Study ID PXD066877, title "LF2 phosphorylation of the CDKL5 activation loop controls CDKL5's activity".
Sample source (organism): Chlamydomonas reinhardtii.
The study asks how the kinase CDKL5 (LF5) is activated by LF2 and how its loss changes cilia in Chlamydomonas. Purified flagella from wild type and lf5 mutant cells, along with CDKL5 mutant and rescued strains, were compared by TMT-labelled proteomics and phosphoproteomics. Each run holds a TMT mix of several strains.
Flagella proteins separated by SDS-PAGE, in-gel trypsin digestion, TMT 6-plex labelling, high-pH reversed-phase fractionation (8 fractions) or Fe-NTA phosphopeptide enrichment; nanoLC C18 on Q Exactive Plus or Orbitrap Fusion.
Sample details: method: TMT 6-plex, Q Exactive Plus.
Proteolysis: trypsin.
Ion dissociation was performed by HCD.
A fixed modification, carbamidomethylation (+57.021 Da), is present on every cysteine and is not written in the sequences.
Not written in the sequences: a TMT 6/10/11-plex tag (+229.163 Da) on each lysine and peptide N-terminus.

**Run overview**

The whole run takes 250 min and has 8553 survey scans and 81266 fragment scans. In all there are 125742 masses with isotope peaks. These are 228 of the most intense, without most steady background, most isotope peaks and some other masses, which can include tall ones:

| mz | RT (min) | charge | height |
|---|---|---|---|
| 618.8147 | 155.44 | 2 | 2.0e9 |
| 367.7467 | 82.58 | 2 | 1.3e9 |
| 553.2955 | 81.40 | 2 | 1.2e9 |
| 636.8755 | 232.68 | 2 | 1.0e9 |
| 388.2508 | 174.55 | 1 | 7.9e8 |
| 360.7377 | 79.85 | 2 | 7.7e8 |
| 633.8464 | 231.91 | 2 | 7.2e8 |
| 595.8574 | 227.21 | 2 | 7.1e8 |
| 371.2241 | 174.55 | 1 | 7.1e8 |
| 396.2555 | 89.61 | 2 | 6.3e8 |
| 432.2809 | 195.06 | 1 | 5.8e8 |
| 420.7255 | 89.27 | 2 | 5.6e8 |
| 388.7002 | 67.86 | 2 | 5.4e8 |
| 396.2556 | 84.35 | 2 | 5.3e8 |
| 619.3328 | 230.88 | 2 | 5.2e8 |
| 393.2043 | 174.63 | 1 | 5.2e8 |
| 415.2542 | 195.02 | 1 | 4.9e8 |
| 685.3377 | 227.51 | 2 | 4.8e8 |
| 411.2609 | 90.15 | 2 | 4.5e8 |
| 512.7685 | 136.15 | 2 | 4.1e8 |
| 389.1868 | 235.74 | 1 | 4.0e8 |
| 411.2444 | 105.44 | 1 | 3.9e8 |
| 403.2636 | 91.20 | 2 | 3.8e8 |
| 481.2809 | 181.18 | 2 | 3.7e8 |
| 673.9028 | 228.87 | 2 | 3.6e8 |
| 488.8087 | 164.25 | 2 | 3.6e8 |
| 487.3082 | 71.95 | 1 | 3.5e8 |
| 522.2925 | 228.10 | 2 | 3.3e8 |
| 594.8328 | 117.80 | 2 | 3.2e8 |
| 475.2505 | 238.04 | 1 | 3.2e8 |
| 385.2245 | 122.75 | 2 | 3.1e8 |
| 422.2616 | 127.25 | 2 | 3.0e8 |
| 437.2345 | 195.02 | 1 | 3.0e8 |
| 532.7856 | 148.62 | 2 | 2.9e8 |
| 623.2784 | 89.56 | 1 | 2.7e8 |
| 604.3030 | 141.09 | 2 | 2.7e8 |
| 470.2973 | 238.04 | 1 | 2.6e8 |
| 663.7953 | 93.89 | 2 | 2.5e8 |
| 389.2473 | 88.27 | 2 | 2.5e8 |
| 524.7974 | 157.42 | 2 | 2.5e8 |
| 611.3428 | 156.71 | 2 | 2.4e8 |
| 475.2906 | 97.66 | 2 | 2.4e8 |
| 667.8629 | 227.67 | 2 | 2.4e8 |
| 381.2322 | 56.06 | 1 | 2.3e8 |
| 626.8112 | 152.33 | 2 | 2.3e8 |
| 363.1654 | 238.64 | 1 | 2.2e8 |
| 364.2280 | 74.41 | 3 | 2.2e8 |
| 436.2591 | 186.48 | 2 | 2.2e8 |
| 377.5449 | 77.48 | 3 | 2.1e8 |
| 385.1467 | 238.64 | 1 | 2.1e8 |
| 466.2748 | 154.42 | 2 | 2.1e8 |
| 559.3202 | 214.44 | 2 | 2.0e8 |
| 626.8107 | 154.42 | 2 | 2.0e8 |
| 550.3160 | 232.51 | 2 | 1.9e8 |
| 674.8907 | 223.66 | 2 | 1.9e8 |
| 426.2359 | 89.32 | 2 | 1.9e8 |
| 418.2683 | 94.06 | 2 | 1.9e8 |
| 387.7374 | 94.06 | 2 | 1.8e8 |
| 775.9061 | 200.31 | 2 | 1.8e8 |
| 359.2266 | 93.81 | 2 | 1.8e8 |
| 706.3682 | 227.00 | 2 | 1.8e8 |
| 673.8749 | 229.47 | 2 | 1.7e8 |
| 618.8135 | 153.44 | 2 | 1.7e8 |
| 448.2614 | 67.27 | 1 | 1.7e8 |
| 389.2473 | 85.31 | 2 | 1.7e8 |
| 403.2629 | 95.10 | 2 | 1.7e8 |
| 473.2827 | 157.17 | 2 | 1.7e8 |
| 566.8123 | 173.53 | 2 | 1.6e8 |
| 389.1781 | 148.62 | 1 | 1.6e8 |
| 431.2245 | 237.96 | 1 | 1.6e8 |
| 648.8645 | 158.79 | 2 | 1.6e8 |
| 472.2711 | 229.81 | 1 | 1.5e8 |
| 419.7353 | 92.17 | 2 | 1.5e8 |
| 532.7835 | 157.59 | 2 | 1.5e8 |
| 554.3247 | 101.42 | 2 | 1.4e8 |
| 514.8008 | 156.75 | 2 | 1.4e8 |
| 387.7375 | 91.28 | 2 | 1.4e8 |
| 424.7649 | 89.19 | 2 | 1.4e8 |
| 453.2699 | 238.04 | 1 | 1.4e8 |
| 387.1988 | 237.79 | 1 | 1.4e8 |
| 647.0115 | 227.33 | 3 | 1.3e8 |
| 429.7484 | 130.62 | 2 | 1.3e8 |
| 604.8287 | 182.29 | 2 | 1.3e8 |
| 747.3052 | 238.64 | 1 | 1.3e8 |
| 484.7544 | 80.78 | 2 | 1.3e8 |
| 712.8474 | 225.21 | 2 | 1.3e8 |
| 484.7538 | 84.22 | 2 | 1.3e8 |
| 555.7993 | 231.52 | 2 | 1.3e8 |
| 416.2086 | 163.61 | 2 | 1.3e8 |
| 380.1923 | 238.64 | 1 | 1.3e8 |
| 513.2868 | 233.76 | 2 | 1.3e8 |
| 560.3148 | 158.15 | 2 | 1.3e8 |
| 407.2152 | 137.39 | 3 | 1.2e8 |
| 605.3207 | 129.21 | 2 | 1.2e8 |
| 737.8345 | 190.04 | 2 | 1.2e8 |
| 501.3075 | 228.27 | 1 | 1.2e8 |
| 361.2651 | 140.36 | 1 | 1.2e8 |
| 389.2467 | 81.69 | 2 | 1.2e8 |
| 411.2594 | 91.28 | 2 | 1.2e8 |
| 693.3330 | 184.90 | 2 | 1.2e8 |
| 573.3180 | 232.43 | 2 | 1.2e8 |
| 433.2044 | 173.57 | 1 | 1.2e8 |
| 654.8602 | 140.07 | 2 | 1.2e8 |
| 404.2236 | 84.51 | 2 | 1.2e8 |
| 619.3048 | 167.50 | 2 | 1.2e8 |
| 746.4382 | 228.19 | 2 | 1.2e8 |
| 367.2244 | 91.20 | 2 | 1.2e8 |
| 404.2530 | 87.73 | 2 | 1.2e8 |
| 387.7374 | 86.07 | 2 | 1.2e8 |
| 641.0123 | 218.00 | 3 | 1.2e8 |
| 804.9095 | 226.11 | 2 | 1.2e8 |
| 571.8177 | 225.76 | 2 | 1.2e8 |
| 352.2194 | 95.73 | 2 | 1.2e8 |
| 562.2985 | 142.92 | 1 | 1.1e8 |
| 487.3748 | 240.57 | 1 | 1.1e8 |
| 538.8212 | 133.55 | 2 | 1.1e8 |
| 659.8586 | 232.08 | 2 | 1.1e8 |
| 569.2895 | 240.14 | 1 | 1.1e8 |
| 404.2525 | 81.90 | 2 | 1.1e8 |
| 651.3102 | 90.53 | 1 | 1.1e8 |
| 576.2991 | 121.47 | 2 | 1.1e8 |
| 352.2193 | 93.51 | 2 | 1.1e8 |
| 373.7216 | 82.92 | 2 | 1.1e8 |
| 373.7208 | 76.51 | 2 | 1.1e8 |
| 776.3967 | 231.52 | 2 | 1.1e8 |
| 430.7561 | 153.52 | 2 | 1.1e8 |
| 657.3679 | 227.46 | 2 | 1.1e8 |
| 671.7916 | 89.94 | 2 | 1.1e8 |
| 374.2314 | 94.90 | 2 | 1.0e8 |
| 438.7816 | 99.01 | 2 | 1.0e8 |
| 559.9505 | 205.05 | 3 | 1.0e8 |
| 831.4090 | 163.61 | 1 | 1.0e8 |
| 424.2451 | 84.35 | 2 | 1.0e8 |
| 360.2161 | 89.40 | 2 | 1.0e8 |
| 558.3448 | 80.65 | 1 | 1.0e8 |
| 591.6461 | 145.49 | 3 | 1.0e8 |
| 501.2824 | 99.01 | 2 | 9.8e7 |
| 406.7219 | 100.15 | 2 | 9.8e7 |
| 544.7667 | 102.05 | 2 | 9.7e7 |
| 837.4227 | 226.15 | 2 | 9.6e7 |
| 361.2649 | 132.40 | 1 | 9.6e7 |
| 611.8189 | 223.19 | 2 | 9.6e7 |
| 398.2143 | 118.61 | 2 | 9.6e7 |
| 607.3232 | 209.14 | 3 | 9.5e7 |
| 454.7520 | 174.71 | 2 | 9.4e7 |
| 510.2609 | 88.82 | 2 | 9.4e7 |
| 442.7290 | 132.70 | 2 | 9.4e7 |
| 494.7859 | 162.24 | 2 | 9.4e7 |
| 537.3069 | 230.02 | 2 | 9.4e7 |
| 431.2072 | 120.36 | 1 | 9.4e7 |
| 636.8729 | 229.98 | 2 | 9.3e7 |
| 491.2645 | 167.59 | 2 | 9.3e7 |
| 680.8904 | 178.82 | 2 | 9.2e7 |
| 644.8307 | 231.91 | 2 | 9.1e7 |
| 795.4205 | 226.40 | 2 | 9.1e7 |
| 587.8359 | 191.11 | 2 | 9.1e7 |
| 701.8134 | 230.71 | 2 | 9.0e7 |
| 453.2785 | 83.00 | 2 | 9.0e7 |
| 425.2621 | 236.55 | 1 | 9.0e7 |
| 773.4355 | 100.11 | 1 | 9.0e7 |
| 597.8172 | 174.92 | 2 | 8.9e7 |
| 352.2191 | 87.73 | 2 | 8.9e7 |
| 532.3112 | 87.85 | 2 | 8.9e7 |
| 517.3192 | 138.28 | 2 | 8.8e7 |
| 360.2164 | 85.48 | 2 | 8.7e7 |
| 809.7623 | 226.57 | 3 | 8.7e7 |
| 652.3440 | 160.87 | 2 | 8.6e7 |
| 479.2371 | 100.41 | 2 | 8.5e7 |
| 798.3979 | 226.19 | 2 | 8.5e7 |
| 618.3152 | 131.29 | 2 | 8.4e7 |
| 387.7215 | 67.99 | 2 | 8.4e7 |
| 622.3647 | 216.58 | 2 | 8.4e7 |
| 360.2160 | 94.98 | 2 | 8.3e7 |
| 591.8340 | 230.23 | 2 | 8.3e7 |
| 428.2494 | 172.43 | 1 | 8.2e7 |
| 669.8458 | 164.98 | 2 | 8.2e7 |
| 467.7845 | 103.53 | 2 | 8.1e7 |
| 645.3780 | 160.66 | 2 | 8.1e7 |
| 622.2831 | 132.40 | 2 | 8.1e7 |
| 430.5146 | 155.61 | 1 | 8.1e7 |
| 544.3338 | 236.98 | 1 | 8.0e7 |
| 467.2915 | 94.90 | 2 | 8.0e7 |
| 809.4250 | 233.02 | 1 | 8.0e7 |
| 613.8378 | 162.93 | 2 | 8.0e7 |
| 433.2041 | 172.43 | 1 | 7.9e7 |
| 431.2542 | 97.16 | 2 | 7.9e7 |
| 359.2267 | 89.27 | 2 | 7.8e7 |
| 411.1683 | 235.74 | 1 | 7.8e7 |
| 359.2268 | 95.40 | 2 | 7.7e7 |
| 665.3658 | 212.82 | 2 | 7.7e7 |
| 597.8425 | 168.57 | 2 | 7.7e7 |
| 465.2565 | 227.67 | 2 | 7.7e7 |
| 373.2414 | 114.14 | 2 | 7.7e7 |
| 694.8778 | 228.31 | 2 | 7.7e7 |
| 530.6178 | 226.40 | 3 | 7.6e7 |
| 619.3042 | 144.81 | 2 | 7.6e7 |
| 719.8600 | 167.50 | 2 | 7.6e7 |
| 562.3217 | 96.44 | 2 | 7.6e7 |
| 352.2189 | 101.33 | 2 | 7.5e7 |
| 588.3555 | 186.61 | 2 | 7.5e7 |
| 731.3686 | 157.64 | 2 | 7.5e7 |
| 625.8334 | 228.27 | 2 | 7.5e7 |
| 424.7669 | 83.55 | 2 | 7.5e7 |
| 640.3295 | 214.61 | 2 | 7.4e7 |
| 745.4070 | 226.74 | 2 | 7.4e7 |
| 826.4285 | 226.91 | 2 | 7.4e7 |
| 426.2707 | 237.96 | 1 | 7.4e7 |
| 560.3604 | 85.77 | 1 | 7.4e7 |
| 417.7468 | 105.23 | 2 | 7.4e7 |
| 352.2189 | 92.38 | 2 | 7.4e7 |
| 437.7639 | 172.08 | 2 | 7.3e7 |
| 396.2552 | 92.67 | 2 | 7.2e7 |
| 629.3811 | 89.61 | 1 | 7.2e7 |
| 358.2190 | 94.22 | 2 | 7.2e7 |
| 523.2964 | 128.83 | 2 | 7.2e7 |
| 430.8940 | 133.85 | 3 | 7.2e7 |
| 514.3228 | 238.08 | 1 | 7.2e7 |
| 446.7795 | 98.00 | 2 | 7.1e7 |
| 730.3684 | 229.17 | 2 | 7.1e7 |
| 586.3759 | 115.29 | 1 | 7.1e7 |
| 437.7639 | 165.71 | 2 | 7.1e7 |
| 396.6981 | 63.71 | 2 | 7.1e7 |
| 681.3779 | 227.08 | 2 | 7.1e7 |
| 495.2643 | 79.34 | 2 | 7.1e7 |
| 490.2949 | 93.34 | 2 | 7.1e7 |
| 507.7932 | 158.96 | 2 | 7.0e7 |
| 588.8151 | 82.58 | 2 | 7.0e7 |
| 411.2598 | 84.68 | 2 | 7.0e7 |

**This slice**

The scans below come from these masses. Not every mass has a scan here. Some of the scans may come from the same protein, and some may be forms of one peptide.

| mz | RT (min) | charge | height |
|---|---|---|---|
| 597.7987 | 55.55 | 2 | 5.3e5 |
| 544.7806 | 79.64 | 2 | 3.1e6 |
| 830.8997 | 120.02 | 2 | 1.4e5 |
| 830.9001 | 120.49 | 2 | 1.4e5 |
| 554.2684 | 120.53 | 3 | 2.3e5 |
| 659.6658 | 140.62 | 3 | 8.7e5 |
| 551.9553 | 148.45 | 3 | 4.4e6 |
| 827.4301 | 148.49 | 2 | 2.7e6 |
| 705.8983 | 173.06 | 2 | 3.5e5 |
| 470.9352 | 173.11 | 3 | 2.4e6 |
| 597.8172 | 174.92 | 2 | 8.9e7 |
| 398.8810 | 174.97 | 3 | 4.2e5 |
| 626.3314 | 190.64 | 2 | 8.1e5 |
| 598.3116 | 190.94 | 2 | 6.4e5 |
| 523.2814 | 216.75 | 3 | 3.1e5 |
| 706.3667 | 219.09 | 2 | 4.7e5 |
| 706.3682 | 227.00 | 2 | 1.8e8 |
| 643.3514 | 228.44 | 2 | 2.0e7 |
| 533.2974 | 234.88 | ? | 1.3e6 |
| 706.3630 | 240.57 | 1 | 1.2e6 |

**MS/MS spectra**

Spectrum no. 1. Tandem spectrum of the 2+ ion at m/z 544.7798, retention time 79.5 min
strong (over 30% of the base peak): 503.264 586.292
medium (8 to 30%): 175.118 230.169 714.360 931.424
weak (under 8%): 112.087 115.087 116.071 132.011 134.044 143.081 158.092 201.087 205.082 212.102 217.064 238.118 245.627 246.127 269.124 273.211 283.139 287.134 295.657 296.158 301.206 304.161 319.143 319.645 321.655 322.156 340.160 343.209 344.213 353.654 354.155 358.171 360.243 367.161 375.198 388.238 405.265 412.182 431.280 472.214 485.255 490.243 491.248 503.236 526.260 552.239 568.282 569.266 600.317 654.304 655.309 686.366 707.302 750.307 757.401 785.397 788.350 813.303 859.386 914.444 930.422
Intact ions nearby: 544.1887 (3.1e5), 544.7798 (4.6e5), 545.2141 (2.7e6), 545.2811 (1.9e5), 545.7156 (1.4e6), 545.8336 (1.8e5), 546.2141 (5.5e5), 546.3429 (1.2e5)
Fragment annotation: {"y1": 175.118, "y2": 304.161, "y3": 375.198, "y5": 586.292, "y7": 788.350, "b1": 301.206, "b2": 388.238, "b3": 503.264, "b4": 600.317, "b5": 714.360, "b6": 785.397, "b7": 914.444, "y1-NH3": 158.092, "y2-NH3": 287.134, "y3-NH3": 358.171, "y4-NH3": 472.214, "y5-H2O": 568.282, "y5-NH3": 569.266, "b3-H2O": 485.255, "a1": 273.211, "a2": 360.243, "a5": 686.366, "a6": 757.401, "int AE": 201.087, "int PN": 212.102, "int PNA": 283.139, "int PNAE": 412.182, "immonium R-NH3": 112.087, "cleaved tag": 230.169}
Putative peptide: ASDPNAER
Match probability: 0.99
Other contenders: nothing close
Source protein: Uncharacterized protein (CHLRE_12g484900v5, A0A2K3D1R4)

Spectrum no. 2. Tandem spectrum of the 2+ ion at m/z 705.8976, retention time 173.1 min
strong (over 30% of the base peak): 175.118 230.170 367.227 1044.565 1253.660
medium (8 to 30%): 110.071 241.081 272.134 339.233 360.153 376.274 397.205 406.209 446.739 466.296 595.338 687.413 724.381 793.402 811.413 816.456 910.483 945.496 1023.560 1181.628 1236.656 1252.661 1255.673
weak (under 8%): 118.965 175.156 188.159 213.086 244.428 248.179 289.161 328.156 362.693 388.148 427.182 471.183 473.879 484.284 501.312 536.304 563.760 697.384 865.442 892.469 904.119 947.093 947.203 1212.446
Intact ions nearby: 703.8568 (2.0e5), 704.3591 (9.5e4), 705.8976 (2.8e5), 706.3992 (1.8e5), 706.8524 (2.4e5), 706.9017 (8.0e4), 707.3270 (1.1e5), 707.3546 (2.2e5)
Fragment annotation: {"y1": 175.118, "y2": 289.161, "y4": 501.312, "y6": 687.413, "y7": 816.456, "y8": 945.496, "y9": 1044.565, "b1": 367.227, "b2": 466.296, "b3": 595.338, "b4": 724.381, "b5": 811.413, "b5^2": 406.209, "b6": 910.483, "b7": 1023.560, "y2-NH3": 272.134, "y4-NH3": 484.284, "b5-H2O": 793.402, "b5-H2O^2": 397.205, "b6-H2O": 892.469, "b6-H2O^2": 446.739, "a1": 339.233, "precursor-NH3^2": 697.384, "immonium H": 110.071, "cleaved tag": 230.170}
Putative peptide: HVEESVLVNR
Match probability: 0.99
Other contenders: nothing close
Source protein: Uncharacterized protein (CHLRE_12g484900v5, A0A2K3D1R4)

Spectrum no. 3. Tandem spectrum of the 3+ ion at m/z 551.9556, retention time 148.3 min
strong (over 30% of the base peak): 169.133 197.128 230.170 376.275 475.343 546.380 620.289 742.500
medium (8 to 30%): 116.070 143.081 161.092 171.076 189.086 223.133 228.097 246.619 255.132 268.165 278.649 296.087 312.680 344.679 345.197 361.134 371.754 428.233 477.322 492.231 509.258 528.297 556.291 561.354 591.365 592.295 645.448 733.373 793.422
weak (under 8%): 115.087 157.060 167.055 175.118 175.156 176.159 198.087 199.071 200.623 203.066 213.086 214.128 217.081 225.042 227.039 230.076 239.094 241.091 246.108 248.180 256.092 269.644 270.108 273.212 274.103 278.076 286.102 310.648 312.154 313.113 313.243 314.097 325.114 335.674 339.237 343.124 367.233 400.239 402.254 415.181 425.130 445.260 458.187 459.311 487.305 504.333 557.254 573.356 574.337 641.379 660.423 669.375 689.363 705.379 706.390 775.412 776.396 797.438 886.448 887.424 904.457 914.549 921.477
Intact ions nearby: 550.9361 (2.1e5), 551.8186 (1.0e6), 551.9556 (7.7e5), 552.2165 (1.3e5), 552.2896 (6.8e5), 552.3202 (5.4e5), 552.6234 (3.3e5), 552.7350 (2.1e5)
Fragment annotation: {"y1": 376.275, "y2": 477.322, "y3": 591.365, "y4": 706.390, "y5": 793.422, "y6": 921.477, "b1": 345.197, "b2": 492.231, "b3": 620.289, "b4": 733.373, "y2-H2O": 459.311, "y3-H2O": 573.356, "y3-NH3": 574.337, "y4-NH3": 689.363, "y5-H2O": 775.412, "y5-NH3": 776.396, "y6-NH3": 904.457, "b2-CH4SO": 428.233, "b3-CH4SO": 556.291, "b4-CH4SO": 669.375, "b5-CH4SO": 797.438, "a3": 592.295, "a4": 705.379, "cleaved tag": 230.170}
Putative peptide: DM(ox)QIQSDNTK
Match probability: 0.99
Other contenders: nothing close
Source protein: Uncharacterized protein (CHLRE_12g484900v5, A0A2K3D1R4)

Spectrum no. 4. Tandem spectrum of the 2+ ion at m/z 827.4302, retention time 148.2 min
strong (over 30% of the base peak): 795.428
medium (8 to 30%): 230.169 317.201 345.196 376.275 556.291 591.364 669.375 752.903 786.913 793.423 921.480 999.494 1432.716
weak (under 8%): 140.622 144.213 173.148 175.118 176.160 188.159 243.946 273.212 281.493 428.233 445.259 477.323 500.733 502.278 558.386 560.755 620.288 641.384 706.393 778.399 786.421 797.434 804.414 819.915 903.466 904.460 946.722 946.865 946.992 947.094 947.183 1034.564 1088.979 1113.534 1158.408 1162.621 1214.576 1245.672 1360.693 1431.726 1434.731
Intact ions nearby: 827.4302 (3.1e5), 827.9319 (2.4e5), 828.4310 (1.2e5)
The same neutral mass as scan 3, at another charge and at about the same time. Shared peaks include scan 3's b1, b3, y1, y2, y3, y4, y5 and y6.
Fragment annotation: {"y1": 376.275, "y2": 477.323, "y3": 591.364, "y4": 706.393, "y5": 793.423, "y6": 921.480, "y7": 1034.564, "y8": 1162.621, "b1": 345.196, "b3": 620.288, "y6-H2O": 903.466, "y6-NH3": 904.460, "b2-CH4SO": 428.233, "b3-CH4SO": 556.291, "b4-CH4SO": 669.375, "b5-CH4SO": 797.434, "b7-CH4SO": 999.494, "b8-CH4SO": 1113.534, "b9-CH4SO": 1214.576, "a1": 317.201, "precursor-CH4SO^2": 795.428, "cleaved tag": 230.169}
Putative peptide: DM(ox)QIQSDNTK
Match probability: 0.99
Other contenders: nothing close
Source protein: Uncharacterized protein (CHLRE_12g484900v5, A0A2K3D1R4)

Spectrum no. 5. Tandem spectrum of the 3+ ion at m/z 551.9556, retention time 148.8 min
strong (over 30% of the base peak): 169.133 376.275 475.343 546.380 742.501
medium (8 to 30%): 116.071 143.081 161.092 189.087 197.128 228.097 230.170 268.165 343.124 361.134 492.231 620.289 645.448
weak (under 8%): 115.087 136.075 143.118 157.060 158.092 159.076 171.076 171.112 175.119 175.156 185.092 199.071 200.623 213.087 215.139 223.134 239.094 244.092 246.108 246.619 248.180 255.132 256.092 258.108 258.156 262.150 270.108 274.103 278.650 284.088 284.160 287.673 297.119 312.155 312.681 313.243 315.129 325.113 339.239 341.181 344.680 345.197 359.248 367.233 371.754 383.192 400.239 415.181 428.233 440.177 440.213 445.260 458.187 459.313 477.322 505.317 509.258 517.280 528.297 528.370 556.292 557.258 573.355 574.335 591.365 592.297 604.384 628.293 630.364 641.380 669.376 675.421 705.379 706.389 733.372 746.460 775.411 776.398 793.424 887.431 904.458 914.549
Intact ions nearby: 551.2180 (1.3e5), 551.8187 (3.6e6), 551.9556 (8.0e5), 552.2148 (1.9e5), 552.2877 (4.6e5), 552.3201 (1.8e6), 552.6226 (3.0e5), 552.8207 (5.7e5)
The same precursor as scan 3. Recurring here: that scan's b2, b3, b4, y1, y2, y3, y4 and y5.
Fragment annotation: {"y1": 376.275, "y2": 477.322, "y3": 591.365, "y4": 706.389, "y5": 793.424, "b1": 345.197, "b2": 492.231, "b3": 620.289, "b4": 733.372, "y1-NH3": 359.248, "y2-H2O": 459.313, "y3-H2O": 573.355, "y3-NH3": 574.335, "y3-NH3^2": 287.673, "y5-H2O": 775.411, "y5-NH3": 776.398, "y6-NH3": 904.458, "b2-CH4SO": 428.233, "b3-CH4SO": 556.292, "b4-CH4SO": 669.376, "a3": 592.297, "a4": 705.379, "cleaved tag": 230.170}
Putative peptide: DM(ox)QIQSDNTK
Match probability: 0.99
Other contenders: nothing close
Source protein: Uncharacterized protein (CHLRE_12g484900v5, A0A2K3D1R4)

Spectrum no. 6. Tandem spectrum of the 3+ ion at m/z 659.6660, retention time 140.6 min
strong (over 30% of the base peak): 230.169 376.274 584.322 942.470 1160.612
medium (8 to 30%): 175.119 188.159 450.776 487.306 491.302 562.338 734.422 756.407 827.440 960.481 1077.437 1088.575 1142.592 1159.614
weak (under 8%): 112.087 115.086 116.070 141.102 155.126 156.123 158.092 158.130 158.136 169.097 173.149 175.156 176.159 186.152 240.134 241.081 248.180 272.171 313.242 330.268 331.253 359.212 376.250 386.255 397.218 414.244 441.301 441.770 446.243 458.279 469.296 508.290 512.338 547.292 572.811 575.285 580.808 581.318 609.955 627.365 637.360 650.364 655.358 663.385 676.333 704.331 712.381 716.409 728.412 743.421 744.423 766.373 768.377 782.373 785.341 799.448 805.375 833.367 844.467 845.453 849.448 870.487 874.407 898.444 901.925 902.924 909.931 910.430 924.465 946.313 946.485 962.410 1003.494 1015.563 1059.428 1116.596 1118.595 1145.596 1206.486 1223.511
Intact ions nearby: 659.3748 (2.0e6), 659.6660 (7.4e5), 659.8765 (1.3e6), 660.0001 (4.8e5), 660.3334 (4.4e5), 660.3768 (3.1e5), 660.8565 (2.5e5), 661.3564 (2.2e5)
Fragment annotation: {"y1": 175.119, "y4": 414.244, "y5^2": 386.255, "y6^2": 450.776, "y7": 1015.563, "y7^2": 508.290, "y8^2": 572.811, "y11^2": 766.373, "b2": 446.243, "b3": 575.285, "b4": 704.331, "b5": 833.367, "b6": 962.410, "b7": 1077.437, "b8": 1206.486, "b9^2": 782.373, "b12^2": 901.925, "y1-NH3": 158.092, "y4-NH3": 397.218, "y6-H2O^2": 441.770, "b7-H2O": 1059.428, "a3": 547.292, "a4": 676.333, "a5": 805.375, "immonium R-NH3": 112.087, "cleaved tag": 230.169}
Putative peptide: SEEEEEDEKPAAR
Match probability: 0.90
Other contenders: nothing close
Source protein: Uncharacterized protein (CHLRE_12g484900v5, A0A2K3D1R4)

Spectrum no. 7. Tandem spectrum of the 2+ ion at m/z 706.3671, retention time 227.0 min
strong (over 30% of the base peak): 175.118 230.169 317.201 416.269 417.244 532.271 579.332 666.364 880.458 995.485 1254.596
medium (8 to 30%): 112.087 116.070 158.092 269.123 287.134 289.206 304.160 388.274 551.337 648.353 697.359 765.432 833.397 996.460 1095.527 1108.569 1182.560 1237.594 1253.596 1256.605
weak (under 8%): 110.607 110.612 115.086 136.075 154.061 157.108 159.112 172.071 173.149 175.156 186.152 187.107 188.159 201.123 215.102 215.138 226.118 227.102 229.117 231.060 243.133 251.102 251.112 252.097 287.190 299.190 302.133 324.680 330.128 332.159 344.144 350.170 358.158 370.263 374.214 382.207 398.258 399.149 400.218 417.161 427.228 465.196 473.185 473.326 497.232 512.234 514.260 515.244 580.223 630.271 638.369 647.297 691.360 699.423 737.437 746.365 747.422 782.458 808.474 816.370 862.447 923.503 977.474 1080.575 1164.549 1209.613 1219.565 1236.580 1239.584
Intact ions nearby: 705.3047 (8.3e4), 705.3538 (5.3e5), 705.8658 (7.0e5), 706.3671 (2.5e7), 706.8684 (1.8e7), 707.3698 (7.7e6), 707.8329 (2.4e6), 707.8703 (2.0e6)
Fragment annotation: {"y1": 175.118, "y2": 304.160, "y3": 417.244, "y4": 532.271, "y5": 647.297, "y6": 746.365, "y7": 833.397, "y8": 996.460, "y9": 1095.527, "b1": 317.201, "b2": 416.269, "b3": 579.332, "b4": 666.364, "b5": 765.432, "b6": 880.458, "b7": 995.485, "b8": 1108.569, "y1-H2O": 157.108, "y1-NH3": 158.092, "y2-NH3": 287.134, "y3-NH3": 400.218, "y4-H2O": 514.260, "y4-NH3": 515.244, "y5-NH3": 630.271, "y7-NH3": 816.370, "b2-H2O": 398.258, "b4-H2O": 648.353, "b5-H2O": 747.422, "b6-H2O": 862.447, "b7-H2O": 977.474, "a1": 289.206, "a2": 388.274, "a3": 551.337, "a4": 638.369, "a5": 737.437, "a8": 1080.575, "precursor-H2O^2": 697.359, "int SV-CO": 159.112, "int SV": 187.107, "int DL-CO": 201.123, "int VD": 215.102, "int LE-CO": 215.138, "int DL": 229.117, "int DD": 231.060, "int LE": 243.133, "int YS": 251.102, "int SVD": 302.133, "int VDD": 330.128, "int VYS-H2O": 332.159, "int DDL": 344.144, "int VYS": 350.170, "int DLE": 358.158, "int SVDD": 417.161, "int YSVD": 465.196, "int DDLE": 473.185, "immonium R-NH3": 112.087, "immonium Y": 136.075, "cleaved tag": 230.169}
Putative peptide: SVYSVDDLER
Match probability: 0.99
Other contenders: nothing close
Source protein: Uncharacterized protein (CHLRE_12g484900v5, A0A2K3D1R4)

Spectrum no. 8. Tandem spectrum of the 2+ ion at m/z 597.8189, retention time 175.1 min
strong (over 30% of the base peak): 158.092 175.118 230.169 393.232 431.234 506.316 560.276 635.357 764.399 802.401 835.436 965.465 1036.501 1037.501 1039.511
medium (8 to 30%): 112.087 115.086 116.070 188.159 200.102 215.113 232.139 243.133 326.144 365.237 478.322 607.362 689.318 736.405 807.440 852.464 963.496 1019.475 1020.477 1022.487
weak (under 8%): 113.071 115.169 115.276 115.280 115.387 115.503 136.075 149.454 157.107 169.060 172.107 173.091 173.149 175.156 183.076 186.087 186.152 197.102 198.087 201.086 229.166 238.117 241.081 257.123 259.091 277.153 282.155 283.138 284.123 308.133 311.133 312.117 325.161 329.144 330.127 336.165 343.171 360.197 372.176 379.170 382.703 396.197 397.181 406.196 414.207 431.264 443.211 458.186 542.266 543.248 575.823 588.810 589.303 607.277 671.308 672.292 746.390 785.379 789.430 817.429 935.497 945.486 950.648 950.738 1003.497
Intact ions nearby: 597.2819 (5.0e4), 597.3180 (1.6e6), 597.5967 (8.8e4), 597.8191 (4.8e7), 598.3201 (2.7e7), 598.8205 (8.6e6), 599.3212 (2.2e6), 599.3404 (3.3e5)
Fragment annotation: {"y1": 175.118, "y2": 232.139, "y3": 360.197, "y4": 431.234, "y5": 560.276, "y6": 689.318, "y7": 802.401, "b1": 393.232, "b2": 506.316, "b3": 635.357, "b4": 764.399, "b5": 835.436, "b6": 963.496, "y1-H2O": 157.107, "y1-NH3": 158.092, "y2-NH3": 215.113, "y3-NH3": 343.171, "y4-NH3": 414.207, "y5-H2O": 542.266, "y5-NH3": 543.248, "y6-H2O": 671.308, "y6-NH3": 672.292, "y7-NH3": 785.379, "b4-H2O": 746.390, "b5-H2O": 817.429, "b6-H2O": 945.486, "b7-NH3": 1003.497, "a1": 365.237, "a2": 478.322, "a3": 607.362, "a4": 736.405, "a5": 807.440, "a6": 935.497, "precursor-H2O^2": 588.810, "precursor-NH3^2": 589.303, "int AQ-CO": 172.107, "int EA-CO": 173.091, "int EA-H2O": 183.076, "int QG": 186.087, "int AQ": 200.102, "int EA": 201.086, "int EE-H2O": 241.081, "int LE": 243.133, "int AQG": 257.123, "int EE": 259.091, "int EAQ-H2O": 311.133, "int EEA-H2O": 312.117, "int EAQ": 329.144, "int EEA": 330.127, "int LEE": 372.176, "int LEEA": 443.211, "int EEAQ": 458.186, "immonium R-NH3": 112.087, "immonium Y": 136.075, "cleaved tag": 230.169}
Putative peptide: YLEEAQGR
Match probability: 0.99
Other contenders: nothing close
Source protein: Uncharacterized protein (CHLRE_12g484900v5, A0A2K3D1R4)

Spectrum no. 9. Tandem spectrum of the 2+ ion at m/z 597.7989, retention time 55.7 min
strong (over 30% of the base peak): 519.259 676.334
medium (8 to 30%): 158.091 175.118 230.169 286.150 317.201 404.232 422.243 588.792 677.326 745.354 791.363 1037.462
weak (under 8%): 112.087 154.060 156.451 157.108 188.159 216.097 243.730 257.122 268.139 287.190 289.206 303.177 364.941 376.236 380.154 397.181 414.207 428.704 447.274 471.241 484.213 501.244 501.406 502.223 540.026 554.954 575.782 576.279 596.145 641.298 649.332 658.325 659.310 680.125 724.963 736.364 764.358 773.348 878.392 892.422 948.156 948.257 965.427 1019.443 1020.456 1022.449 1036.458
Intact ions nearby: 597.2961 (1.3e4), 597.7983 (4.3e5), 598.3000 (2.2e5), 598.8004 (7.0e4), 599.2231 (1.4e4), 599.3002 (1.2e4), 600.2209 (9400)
Fragment annotation: {"y1": 175.118, "y2": 303.177, "y6": 676.334, "y7": 791.363, "y8": 878.392, "b1": 317.201, "b2": 404.232, "b3": 519.259, "b4": 576.279, "b5": 677.326, "b6": 764.358, "b7": 892.422, "y1-H2O": 157.108, "y1-NH3": 158.091, "y2-NH3": 286.150, "y3-NH3": 414.207, "y6-H2O": 658.325, "y7-H2O": 773.348, "b3-H2O": 501.244, "b5-H2O": 659.310, "a1": 289.206, "a2": 376.236, "a5": 649.332, "a6": 736.364, "precursor-H2O^2": 588.792, "int SQ": 216.097, "int QQ": 257.122, "immonium R-NH3": 112.087, "cleaved tag": 230.169}
Putative peptide: SSN(deam)GTSQQR
Match probability: 0.99
Other contenders: nothing close
Source protein: Uncharacterized protein (CHLRE_12g484900v5, A0A2K3D1R4)

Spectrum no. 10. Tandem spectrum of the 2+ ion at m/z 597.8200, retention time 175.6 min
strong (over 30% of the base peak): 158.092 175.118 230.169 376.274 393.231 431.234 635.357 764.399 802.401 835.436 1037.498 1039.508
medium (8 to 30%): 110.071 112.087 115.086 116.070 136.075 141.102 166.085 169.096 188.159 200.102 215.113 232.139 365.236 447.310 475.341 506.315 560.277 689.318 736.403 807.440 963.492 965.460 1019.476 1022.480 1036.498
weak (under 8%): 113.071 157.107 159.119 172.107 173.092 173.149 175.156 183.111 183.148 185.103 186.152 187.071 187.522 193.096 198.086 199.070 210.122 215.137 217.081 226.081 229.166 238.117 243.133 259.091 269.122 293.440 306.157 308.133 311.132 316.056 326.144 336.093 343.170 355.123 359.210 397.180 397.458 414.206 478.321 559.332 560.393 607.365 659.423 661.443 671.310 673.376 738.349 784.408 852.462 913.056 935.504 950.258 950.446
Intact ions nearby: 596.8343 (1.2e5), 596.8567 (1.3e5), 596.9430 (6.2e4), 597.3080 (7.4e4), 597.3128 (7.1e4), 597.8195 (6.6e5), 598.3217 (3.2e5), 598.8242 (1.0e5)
Same precursor as scan 8. Recurring here: scan 8's b5, b6, y1, y2, y4, y5, y6 and y7.
Fragment annotation: {"y1": 175.118, "y2": 232.139, "y4": 431.234, "y5": 560.277, "y6": 689.318, "y7": 802.401, "b1": 393.231, "b2": 506.315, "b3": 635.357, "b4": 764.399, "b5": 835.436, "b6": 963.492, "y1-H2O": 157.107, "y1-NH3": 158.092, "y2-NH3": 215.113, "y3-NH3": 343.170, "y4-NH3": 414.206, "y6-H2O": 671.310, "a1": 365.236, "a2": 478.321, "a3": 607.365, "a4": 736.403, "a5": 807.440, "a6": 935.504, "int AQ-CO": 172.107, "int AQ": 200.102, "int LE-CO": 215.137, "int LE": 243.133, "int EE": 259.091, "immonium R-NH3": 112.087, "immonium Y": 136.075, "cleaved tag": 230.169}
Putative peptide: YLEEAQGR
Match probability: 0.99
Other contenders: nothing close
Source protein: Uncharacterized protein (CHLRE_12g484900v5, A0A2K3D1R4)

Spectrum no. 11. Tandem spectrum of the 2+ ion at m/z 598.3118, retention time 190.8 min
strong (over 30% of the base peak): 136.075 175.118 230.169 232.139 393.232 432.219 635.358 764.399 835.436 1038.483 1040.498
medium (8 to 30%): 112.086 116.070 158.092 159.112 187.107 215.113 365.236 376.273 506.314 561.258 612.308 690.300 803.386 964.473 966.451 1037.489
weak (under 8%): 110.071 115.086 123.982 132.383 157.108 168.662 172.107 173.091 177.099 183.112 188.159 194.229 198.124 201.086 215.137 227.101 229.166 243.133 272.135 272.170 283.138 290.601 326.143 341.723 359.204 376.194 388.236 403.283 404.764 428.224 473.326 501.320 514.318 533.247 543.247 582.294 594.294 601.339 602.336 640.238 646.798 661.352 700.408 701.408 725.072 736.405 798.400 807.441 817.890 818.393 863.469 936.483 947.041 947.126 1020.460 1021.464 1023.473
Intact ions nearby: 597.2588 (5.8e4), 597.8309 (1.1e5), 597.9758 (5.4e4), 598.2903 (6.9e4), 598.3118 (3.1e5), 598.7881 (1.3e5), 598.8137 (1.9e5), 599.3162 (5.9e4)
Relative to scan 10, this peptide measures about 0.98 Da heavier. Recurring here: scan 10's b1, b2, b3, b4, b5, y1 and y2. Shifted by that mass: scan 10's b6 to 964.473, y4 to 432.219, y5 to 561.258, y6 to 690.300, y7 to 803.386.
Fragment annotation: {"y1": 175.118, "y2": 232.139, "y4": 432.219, "y5": 561.258, "y6": 690.300, "y7": 803.386, "b1": 393.232, "b2": 506.314, "b3": 635.358, "b4": 764.399, "b5": 835.436, "b6": 964.473, "y1-H2O": 157.108, "y1-NH3": 158.092, "y2-NH3": 215.113, "y5-H2O": 543.247, "a1": 365.236, "a4": 736.405, "a5": 807.441, "a6": 936.483, "int EA-CO": 173.091, "int EA": 201.086, "int LE-CO": 215.137, "int LE": 243.133, "immonium R-NH3": 112.086, "immonium Y": 136.075, "cleaved tag": 230.169}
Putative peptide: YLEEAQ(deam)GR
Match probability: 0.99
Other contenders: nothing close
Source protein: Uncharacterized protein (CHLRE_12g484900v5, A0A2K3D1R4)

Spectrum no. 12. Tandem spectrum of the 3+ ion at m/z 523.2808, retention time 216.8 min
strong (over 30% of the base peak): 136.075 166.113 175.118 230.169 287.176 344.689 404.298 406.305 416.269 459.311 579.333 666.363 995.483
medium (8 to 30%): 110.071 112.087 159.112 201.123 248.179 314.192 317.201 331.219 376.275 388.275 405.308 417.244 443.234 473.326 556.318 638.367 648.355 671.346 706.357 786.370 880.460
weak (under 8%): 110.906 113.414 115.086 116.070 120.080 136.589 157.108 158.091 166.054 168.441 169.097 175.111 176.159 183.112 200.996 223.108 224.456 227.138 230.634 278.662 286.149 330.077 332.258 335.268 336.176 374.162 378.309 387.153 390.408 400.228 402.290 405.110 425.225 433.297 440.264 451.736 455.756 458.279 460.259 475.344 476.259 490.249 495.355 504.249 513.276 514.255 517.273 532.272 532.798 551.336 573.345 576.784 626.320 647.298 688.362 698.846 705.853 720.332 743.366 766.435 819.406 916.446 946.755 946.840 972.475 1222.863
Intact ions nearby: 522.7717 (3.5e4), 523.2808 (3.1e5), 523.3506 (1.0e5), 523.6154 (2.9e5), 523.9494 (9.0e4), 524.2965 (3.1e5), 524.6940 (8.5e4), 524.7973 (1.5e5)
Compared with scan 7, the neutral mass is about 156.10 Da heavier. Shared peaks include that scan's b1, b2, b3, b4, b6, b7 and y1. Moved by the same mass: scan 7's y2 to 460.259 (y3 here), y3 to 573.345 (y4 here).
Fragment annotation: {"y1": 175.118, "y2": 331.219, "y2^2": 166.113, "y3": 460.259, "y3^2": 230.634, "y4": 573.345, "y4^2": 287.176, "y5^2": 344.689, "y7^2": 451.736, "y9^2": 576.784, "y10^2": 626.320, "b1": 317.201, "b2": 416.269, "b3": 579.333, "b4": 666.363, "b6": 880.460, "b7": 995.483, "y1-H2O": 157.108, "y1-NH3": 158.091, "y2-NH3": 314.192, "y3-NH3": 443.234, "y4-NH3": 556.318, "y4-NH3^2": 278.662, "y5-NH3": 671.346, "y5-NH3^2": 336.176, "y6-NH3": 786.370, "y8-NH3": 972.475, "b4-H2O": 648.355, "a2": 388.275, "a3": 551.336, "a4": 638.367, "precursor-H2O^3": 517.273, "int ER": 286.149, "immonium R-NH3": 112.087, "immonium Y": 136.075, "cleaved tag": 230.169}
Putative peptide: SVYSVDDLERR
Match probability: 0.99
Other contenders: nothing close
Source protein: Uncharacterized protein (CHLRE_12g484900v5, A0A2K3D1R4)

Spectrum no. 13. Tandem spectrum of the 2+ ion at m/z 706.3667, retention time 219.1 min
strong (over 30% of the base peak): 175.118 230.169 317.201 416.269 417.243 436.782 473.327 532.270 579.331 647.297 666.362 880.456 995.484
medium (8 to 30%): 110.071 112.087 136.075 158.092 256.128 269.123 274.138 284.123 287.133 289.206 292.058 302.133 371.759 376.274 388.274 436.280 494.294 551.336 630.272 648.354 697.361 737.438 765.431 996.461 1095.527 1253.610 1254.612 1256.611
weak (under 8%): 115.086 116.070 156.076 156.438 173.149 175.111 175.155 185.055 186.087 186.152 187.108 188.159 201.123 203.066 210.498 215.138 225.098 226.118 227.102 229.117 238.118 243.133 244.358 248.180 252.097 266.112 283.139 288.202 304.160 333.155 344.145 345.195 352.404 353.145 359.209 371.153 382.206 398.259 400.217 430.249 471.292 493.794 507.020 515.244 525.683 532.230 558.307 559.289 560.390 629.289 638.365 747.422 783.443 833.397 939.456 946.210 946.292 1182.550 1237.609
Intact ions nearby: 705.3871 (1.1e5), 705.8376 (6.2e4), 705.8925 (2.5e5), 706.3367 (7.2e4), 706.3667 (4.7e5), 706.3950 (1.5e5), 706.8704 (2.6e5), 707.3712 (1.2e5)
Same precursor as scan 7, but 8 min earlier. Shared peaks include that scan's y1, y2, y3, y4, y5, y7, y8 and y9.
Fragment annotation: {"y1": 175.118, "y2": 304.160, "y3": 417.243, "y4": 532.270, "y5": 647.297, "y7": 833.397, "y8": 996.461, "y9": 1095.527, "b1": 317.201, "b2": 416.269, "b3": 579.331, "b4": 666.362, "b5": 765.431, "b6": 880.456, "b7": 995.484, "b9": 1237.609, "y1-NH3": 158.092, "y2-NH3": 287.133, "y3-NH3": 400.217, "y4-NH3": 515.244, "y5-H2O": 629.289, "y5-NH3": 630.272, "b2-H2O": 398.259, "b4-H2O": 648.354, "b5-H2O": 747.422, "a1": 289.206, "a2": 388.274, "a3": 551.336, "a4": 638.365, "a5": 737.438, "precursor-H2O^2": 697.361, "int SV": 187.108, "int DL-CO": 201.123, "int LE-CO": 215.138, "int DL": 229.117, "int LE": 243.133, "int SVD-H2O": 284.123, "int SVD": 302.133, "int DDL": 344.145, "immonium R-NH3": 112.087, "immonium Y": 136.075, "cleaved tag": 230.169}
Putative peptide: SVYSVDDLER
Match probability: 0.99
Other contenders: nothing close
Source protein: Uncharacterized protein (CHLRE_12g484900v5, A0A2K3D1R4)

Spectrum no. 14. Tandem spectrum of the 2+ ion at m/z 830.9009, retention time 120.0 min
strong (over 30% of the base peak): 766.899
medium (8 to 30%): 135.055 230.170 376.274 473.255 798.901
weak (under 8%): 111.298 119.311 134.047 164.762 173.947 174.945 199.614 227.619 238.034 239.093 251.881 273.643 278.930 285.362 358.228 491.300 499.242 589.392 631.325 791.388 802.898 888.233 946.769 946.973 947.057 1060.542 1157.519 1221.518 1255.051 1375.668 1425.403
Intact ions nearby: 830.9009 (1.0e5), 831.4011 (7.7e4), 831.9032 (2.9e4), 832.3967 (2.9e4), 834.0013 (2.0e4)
Fragment annotation: {"y1": 376.274, "y2": 491.300, "b1": 358.228, "b2": 473.255, "b4": 631.325, "b10-CH4SO": 1221.518, "precursor-CH4SO^2": 798.901, "cleaved tag": 230.170}
Putative peptide: QDSAM(ox)SSM(ox)ADK
Match probability: 0.99
Other contenders: nothing close
Source protein: Leucine--tRNA ligase (CHLRE_06g293582v5, A0A2K3DQF5)

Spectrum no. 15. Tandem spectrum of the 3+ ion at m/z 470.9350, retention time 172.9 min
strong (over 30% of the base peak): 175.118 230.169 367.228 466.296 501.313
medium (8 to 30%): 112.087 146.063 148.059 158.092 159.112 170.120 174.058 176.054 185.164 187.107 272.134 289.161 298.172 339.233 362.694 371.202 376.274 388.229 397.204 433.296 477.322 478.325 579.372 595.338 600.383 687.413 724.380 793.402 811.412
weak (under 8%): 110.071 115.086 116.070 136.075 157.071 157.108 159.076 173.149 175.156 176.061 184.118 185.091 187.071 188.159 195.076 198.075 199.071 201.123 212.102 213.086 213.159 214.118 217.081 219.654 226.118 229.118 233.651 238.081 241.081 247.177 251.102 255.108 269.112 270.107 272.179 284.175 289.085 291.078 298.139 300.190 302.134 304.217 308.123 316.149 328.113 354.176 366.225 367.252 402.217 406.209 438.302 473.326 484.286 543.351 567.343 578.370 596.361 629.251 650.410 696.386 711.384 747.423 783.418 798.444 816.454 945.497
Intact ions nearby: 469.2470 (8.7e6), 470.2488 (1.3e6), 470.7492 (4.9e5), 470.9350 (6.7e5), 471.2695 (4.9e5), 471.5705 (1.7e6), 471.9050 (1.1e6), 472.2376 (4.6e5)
The same neutral mass as scan 2, at another charge and at about the same time. Recurring here: that scan's b5, b5^2, y1, y2, y4, y6, y7 and y8.
Fragment annotation: {"y1": 175.118, "y2": 289.161, "y3": 388.229, "y4": 501.313, "y5": 600.383, "y6": 687.413, "y7": 816.454, "y8": 945.497, "b1": 367.228, "b1^2": 184.118, "b2": 466.296, "b2^2": 233.651, "b3": 595.338, "b3^2": 298.172, "b4": 724.380, "b4^2": 362.694, "b5": 811.412, "b5^2": 406.209, "y1-H2O": 157.108, "y1-NH3": 158.092, "y2-NH3": 272.134, "y3-NH3": 371.202, "y4-NH3": 484.286, "y7-H2O": 798.444, "b5-H2O": 793.402, "b5-H2O^2": 397.204, "a1": 339.233, "a2": 438.302, "a3": 567.343, "a4": 696.386, "a5": 783.418, "int SV-CO": 159.112, "int VL-CO": 185.164, "int SV": 187.107, "int ES-H2O": 199.071, "int VE-CO": 201.123, "int VL": 213.159, "int VN": 214.118, "int ES": 217.081, "int VE": 229.118, "int ESV-H2O": 298.139, "int SVL": 300.190, "int ESV": 316.149, "immonium H": 110.071, "immonium R-NH3": 112.087, "cleaved tag": 230.169}
Putative peptide: HVEESVLVNR
Match probability: 0.99
Other contenders: nothing close
Source protein: Uncharacterized protein (CHLRE_12g484900v5, A0A2K3D1R4)

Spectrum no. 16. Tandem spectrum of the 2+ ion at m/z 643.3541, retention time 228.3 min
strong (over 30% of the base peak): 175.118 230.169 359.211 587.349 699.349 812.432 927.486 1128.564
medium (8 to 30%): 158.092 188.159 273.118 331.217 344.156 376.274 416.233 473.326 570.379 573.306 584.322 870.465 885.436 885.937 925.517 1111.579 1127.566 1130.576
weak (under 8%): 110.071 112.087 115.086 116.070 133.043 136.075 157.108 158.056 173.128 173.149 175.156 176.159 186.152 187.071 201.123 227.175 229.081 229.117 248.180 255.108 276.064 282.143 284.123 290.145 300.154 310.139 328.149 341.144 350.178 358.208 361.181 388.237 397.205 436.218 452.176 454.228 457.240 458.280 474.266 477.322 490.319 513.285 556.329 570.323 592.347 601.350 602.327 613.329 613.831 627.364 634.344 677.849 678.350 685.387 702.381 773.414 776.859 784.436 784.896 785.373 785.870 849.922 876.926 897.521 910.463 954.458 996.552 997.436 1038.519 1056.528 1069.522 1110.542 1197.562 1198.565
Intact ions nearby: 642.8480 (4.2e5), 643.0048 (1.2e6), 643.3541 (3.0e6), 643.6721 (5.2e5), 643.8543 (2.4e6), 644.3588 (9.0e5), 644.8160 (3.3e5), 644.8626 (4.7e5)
Fragment annotation: {"y1": 175.118, "y2": 290.145, "y3": 361.181, "y4": 474.266, "y5": 587.349, "y6": 702.381, "y7": 773.414, "y8": 870.465, "y9": 927.486, "b1": 359.211, "b2": 416.233, "b3": 513.285, "b4": 584.322, "b5": 699.349, "b6": 812.432, "b7": 925.517, "b8": 996.552, "b9": 1111.579, "y1-H2O": 157.108, "y1-NH3": 158.092, "y2-NH3": 273.118, "y3-NH3": 344.156, "y4-NH3": 457.240, "y5-NH3": 570.323, "y9-NH3": 910.463, "a1": 331.217, "a2": 388.237, "a4": 556.329, "a6": 784.436, "a7": 897.521, "precursor-H2O^2": 634.344, "int AD": 187.071, "int DL-CO": 201.123, "int LL": 227.175, "int DL": 229.117, "int PAD": 284.123, "int ADL": 300.154, "int GPAD": 341.144, "int PADL": 397.205, "immonium R-NH3": 112.087, "cleaved tag": 230.169}
Putative peptide: EGPADLLADR
Match probability: 0.99
Other contenders: nothing close
Source protein: Leucine--tRNA ligase (CHLRE_06g293582v5, A0A2K3DQF5)

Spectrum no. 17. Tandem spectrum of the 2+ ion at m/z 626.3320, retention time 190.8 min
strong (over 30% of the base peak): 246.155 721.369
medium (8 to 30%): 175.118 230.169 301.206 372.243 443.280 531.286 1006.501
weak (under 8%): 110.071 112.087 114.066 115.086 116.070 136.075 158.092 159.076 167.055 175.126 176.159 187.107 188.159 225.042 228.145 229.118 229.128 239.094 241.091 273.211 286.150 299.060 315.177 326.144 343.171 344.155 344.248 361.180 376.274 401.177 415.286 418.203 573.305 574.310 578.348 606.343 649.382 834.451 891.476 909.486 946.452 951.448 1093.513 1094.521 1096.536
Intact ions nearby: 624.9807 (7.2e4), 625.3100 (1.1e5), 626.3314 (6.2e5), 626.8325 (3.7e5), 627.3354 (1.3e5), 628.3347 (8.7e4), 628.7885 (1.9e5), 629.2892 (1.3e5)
Fragment annotation: {"y1": 175.118, "y2": 246.155, "y3": 361.180, "y4": 418.203, "y5": 531.286, "y9": 951.448, "b1": 301.206, "b2": 372.243, "b3": 443.280, "b4": 606.343, "b5": 721.369, "b6": 834.451, "b7": 891.476, "b8": 1006.501, "y1-NH3": 158.092, "y2-H2O": 228.145, "y2-NH3": 229.128, "y3-H2O": 343.171, "y3-NH3": 344.155, "y4-NH3": 401.177, "a1": 273.211, "a2": 344.248, "a3": 415.286, "a4": 578.348, "int DL": 229.118, "immonium R-NH3": 112.087, "immonium Y": 136.075, "cleaved tag": 230.169}
Putative peptide: AAAYDLGN(deam)AR
Match probability: 0.99
Other contenders: nothing close
Source protein: Leucine--tRNA ligase (CHLRE_06g293582v5, A0A2K3DQF5)

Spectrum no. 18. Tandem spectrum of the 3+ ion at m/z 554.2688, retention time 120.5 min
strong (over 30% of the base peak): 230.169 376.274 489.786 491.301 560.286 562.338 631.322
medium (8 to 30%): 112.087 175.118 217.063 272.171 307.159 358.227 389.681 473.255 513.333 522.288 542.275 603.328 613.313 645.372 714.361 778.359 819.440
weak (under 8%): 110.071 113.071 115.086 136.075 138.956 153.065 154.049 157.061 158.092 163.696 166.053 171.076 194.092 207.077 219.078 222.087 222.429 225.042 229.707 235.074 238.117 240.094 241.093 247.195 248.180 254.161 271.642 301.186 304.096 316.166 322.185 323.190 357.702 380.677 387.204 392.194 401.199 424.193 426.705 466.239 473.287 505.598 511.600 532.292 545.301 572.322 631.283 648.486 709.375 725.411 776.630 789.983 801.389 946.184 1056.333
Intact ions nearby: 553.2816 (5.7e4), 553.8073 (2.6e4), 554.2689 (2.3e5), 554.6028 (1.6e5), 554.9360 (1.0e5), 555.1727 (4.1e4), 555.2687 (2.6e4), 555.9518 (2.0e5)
The same neutral mass as scan 14, in a different charge state. Shared peaks include that scan's b1, b2, b4, y1 and y2.
Fragment annotation: {"y1": 376.274, "y2": 491.301, "y3": 562.338, "y4": 709.375, "b1": 358.227, "b2": 473.255, "b3": 560.286, "b4": 631.322, "b5": 778.359, "y2-H2O": 473.287, "y4-CH4SO": 645.372, "y6-CH4SO": 819.440, "b3-H2O": 542.275, "b4-H2O": 613.313, "b5-CH4SO": 714.361, "b6-CH4SO": 801.389, "a3": 532.292, "a4": 603.328, "int M(ox)S-H2O": 217.063, "int AM(ox)": 219.078, "int M(ox)S": 235.074, "cleaved tag": 230.169}
Putative peptide: QDSAM(ox)SSM(ox)ADK
Match probability: 0.99
Other contenders: nothing close
Source protein: Leucine--tRNA ligase (CHLRE_06g293582v5, A0A2K3DQF5)

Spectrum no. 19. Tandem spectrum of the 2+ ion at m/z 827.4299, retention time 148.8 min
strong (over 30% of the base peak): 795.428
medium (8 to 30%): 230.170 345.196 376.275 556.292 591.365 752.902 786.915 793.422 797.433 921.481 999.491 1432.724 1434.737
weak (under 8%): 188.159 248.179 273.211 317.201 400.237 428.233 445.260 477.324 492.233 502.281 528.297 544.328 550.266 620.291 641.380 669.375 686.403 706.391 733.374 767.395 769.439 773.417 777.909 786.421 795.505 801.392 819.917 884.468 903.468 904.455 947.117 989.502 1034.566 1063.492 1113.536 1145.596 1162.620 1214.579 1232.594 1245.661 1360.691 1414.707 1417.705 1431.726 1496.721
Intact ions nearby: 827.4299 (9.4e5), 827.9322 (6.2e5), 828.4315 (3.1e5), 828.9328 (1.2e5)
Same neutral mass as scan 3, in a different charge state and at about the same time. Shared peaks include that scan's b3, b4, y1, y2, y3, y4, y5 and y6.
Fragment annotation: {"y1": 376.275, "y2": 477.324, "y3": 591.365, "y4": 706.391, "y5": 793.422, "y6": 921.481, "y7": 1034.566, "y8": 1162.620, "b1": 345.196, "b2": 492.233, "b3": 620.291, "b4": 733.374, "b7": 1063.492, "y6-H2O": 903.468, "y6-NH3": 904.455, "y8-NH3": 1145.596, "y9-CH4SO": 1245.661, "b2-CH4SO": 428.233, "b3-CH4SO": 556.292, "b4-CH4SO": 669.375, "b5-CH4SO": 797.433, "b6-CH4SO": 884.468, "b7-CH4SO": 999.491, "b8-CH4SO": 1113.536, "b9-CH4SO": 1214.579, "a1": 317.201, "precursor-CH4SO^2": 795.428, "cleaved tag": 230.170}
Putative peptide: DM(ox)QIQSDNTK
Match probability: 0.99
Other contenders: nothing close
Source protein: Uncharacterized protein (CHLRE_12g484900v5, A0A2K3D1R4)

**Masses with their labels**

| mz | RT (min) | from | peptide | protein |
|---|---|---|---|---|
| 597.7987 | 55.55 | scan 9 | SSN(deam)GTSQQR | Uncharacterized protein (A0A2K3D1R4) |
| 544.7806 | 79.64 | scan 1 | ASDPNAER | Uncharacterized protein (A0A2K3D1R4) |
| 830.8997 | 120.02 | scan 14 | QDSAM(ox)SSM(ox)ADK | Leucine--tRNA ligase (A0A2K3DQF5) |
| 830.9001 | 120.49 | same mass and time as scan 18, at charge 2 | QDSAM(ox)SSM(ox)ADK | Leucine--tRNA ligase (A0A2K3DQF5) |
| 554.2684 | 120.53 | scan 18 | QDSAM(ox)SSM(ox)ADK | Leucine--tRNA ligase (A0A2K3DQF5) |
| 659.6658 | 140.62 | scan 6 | SEEEEEDEKPAAR | Uncharacterized protein (A0A2K3D1R4) |
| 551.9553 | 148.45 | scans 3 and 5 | DM(ox)QIQSDNTK | Uncharacterized protein (A0A2K3D1R4) |
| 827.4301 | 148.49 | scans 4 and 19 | DM(ox)QIQSDNTK | Uncharacterized protein (A0A2K3D1R4) |
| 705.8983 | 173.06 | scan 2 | HVEESVLVNR | Uncharacterized protein (A0A2K3D1R4) |
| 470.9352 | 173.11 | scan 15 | HVEESVLVNR | Uncharacterized protein (A0A2K3D1R4) |
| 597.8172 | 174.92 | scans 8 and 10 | YLEEAQGR | Uncharacterized protein (A0A2K3D1R4) |
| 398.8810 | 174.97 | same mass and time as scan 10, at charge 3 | YLEEAQGR | Uncharacterized protein (A0A2K3D1R4) |
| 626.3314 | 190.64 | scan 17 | AAAYDLGN(deam)AR | Leucine--tRNA ligase (A0A2K3DQF5) |
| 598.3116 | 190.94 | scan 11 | YLEEAQ(deam)GR | Uncharacterized protein (A0A2K3D1R4) |
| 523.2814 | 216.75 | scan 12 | SVYSVDDLERR | Uncharacterized protein (A0A2K3D1R4) |
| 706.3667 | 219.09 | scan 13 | SVYSVDDLER | Uncharacterized protein (A0A2K3D1R4) |
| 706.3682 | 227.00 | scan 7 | SVYSVDDLER | Uncharacterized protein (A0A2K3D1R4) |
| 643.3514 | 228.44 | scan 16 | EGPADLLADR | Leucine--tRNA ligase (A0A2K3DQF5) |
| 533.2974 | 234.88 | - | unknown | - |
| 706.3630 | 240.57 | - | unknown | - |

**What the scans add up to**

- Scans 1, 2, 3, 4, 5, 6, 7, 8, 9, 10, 11, 12, 13, 15 and 19: 8 peptides of Uncharacterized protein (CHLRE_12g484900v5, A0A2K3D1R4). These scans cover residues 151-160, 170-190, 248-264, 305-312 and 404-416 of its 547 residues.
- Scans 14, 16, 17 and 18: 3 peptides of Leucine--tRNA ligase (CHLRE_06g293582v5, A0A2K3DQF5). These scans cover residues 176-185, 213-222 and 373-383 of its 482 residues.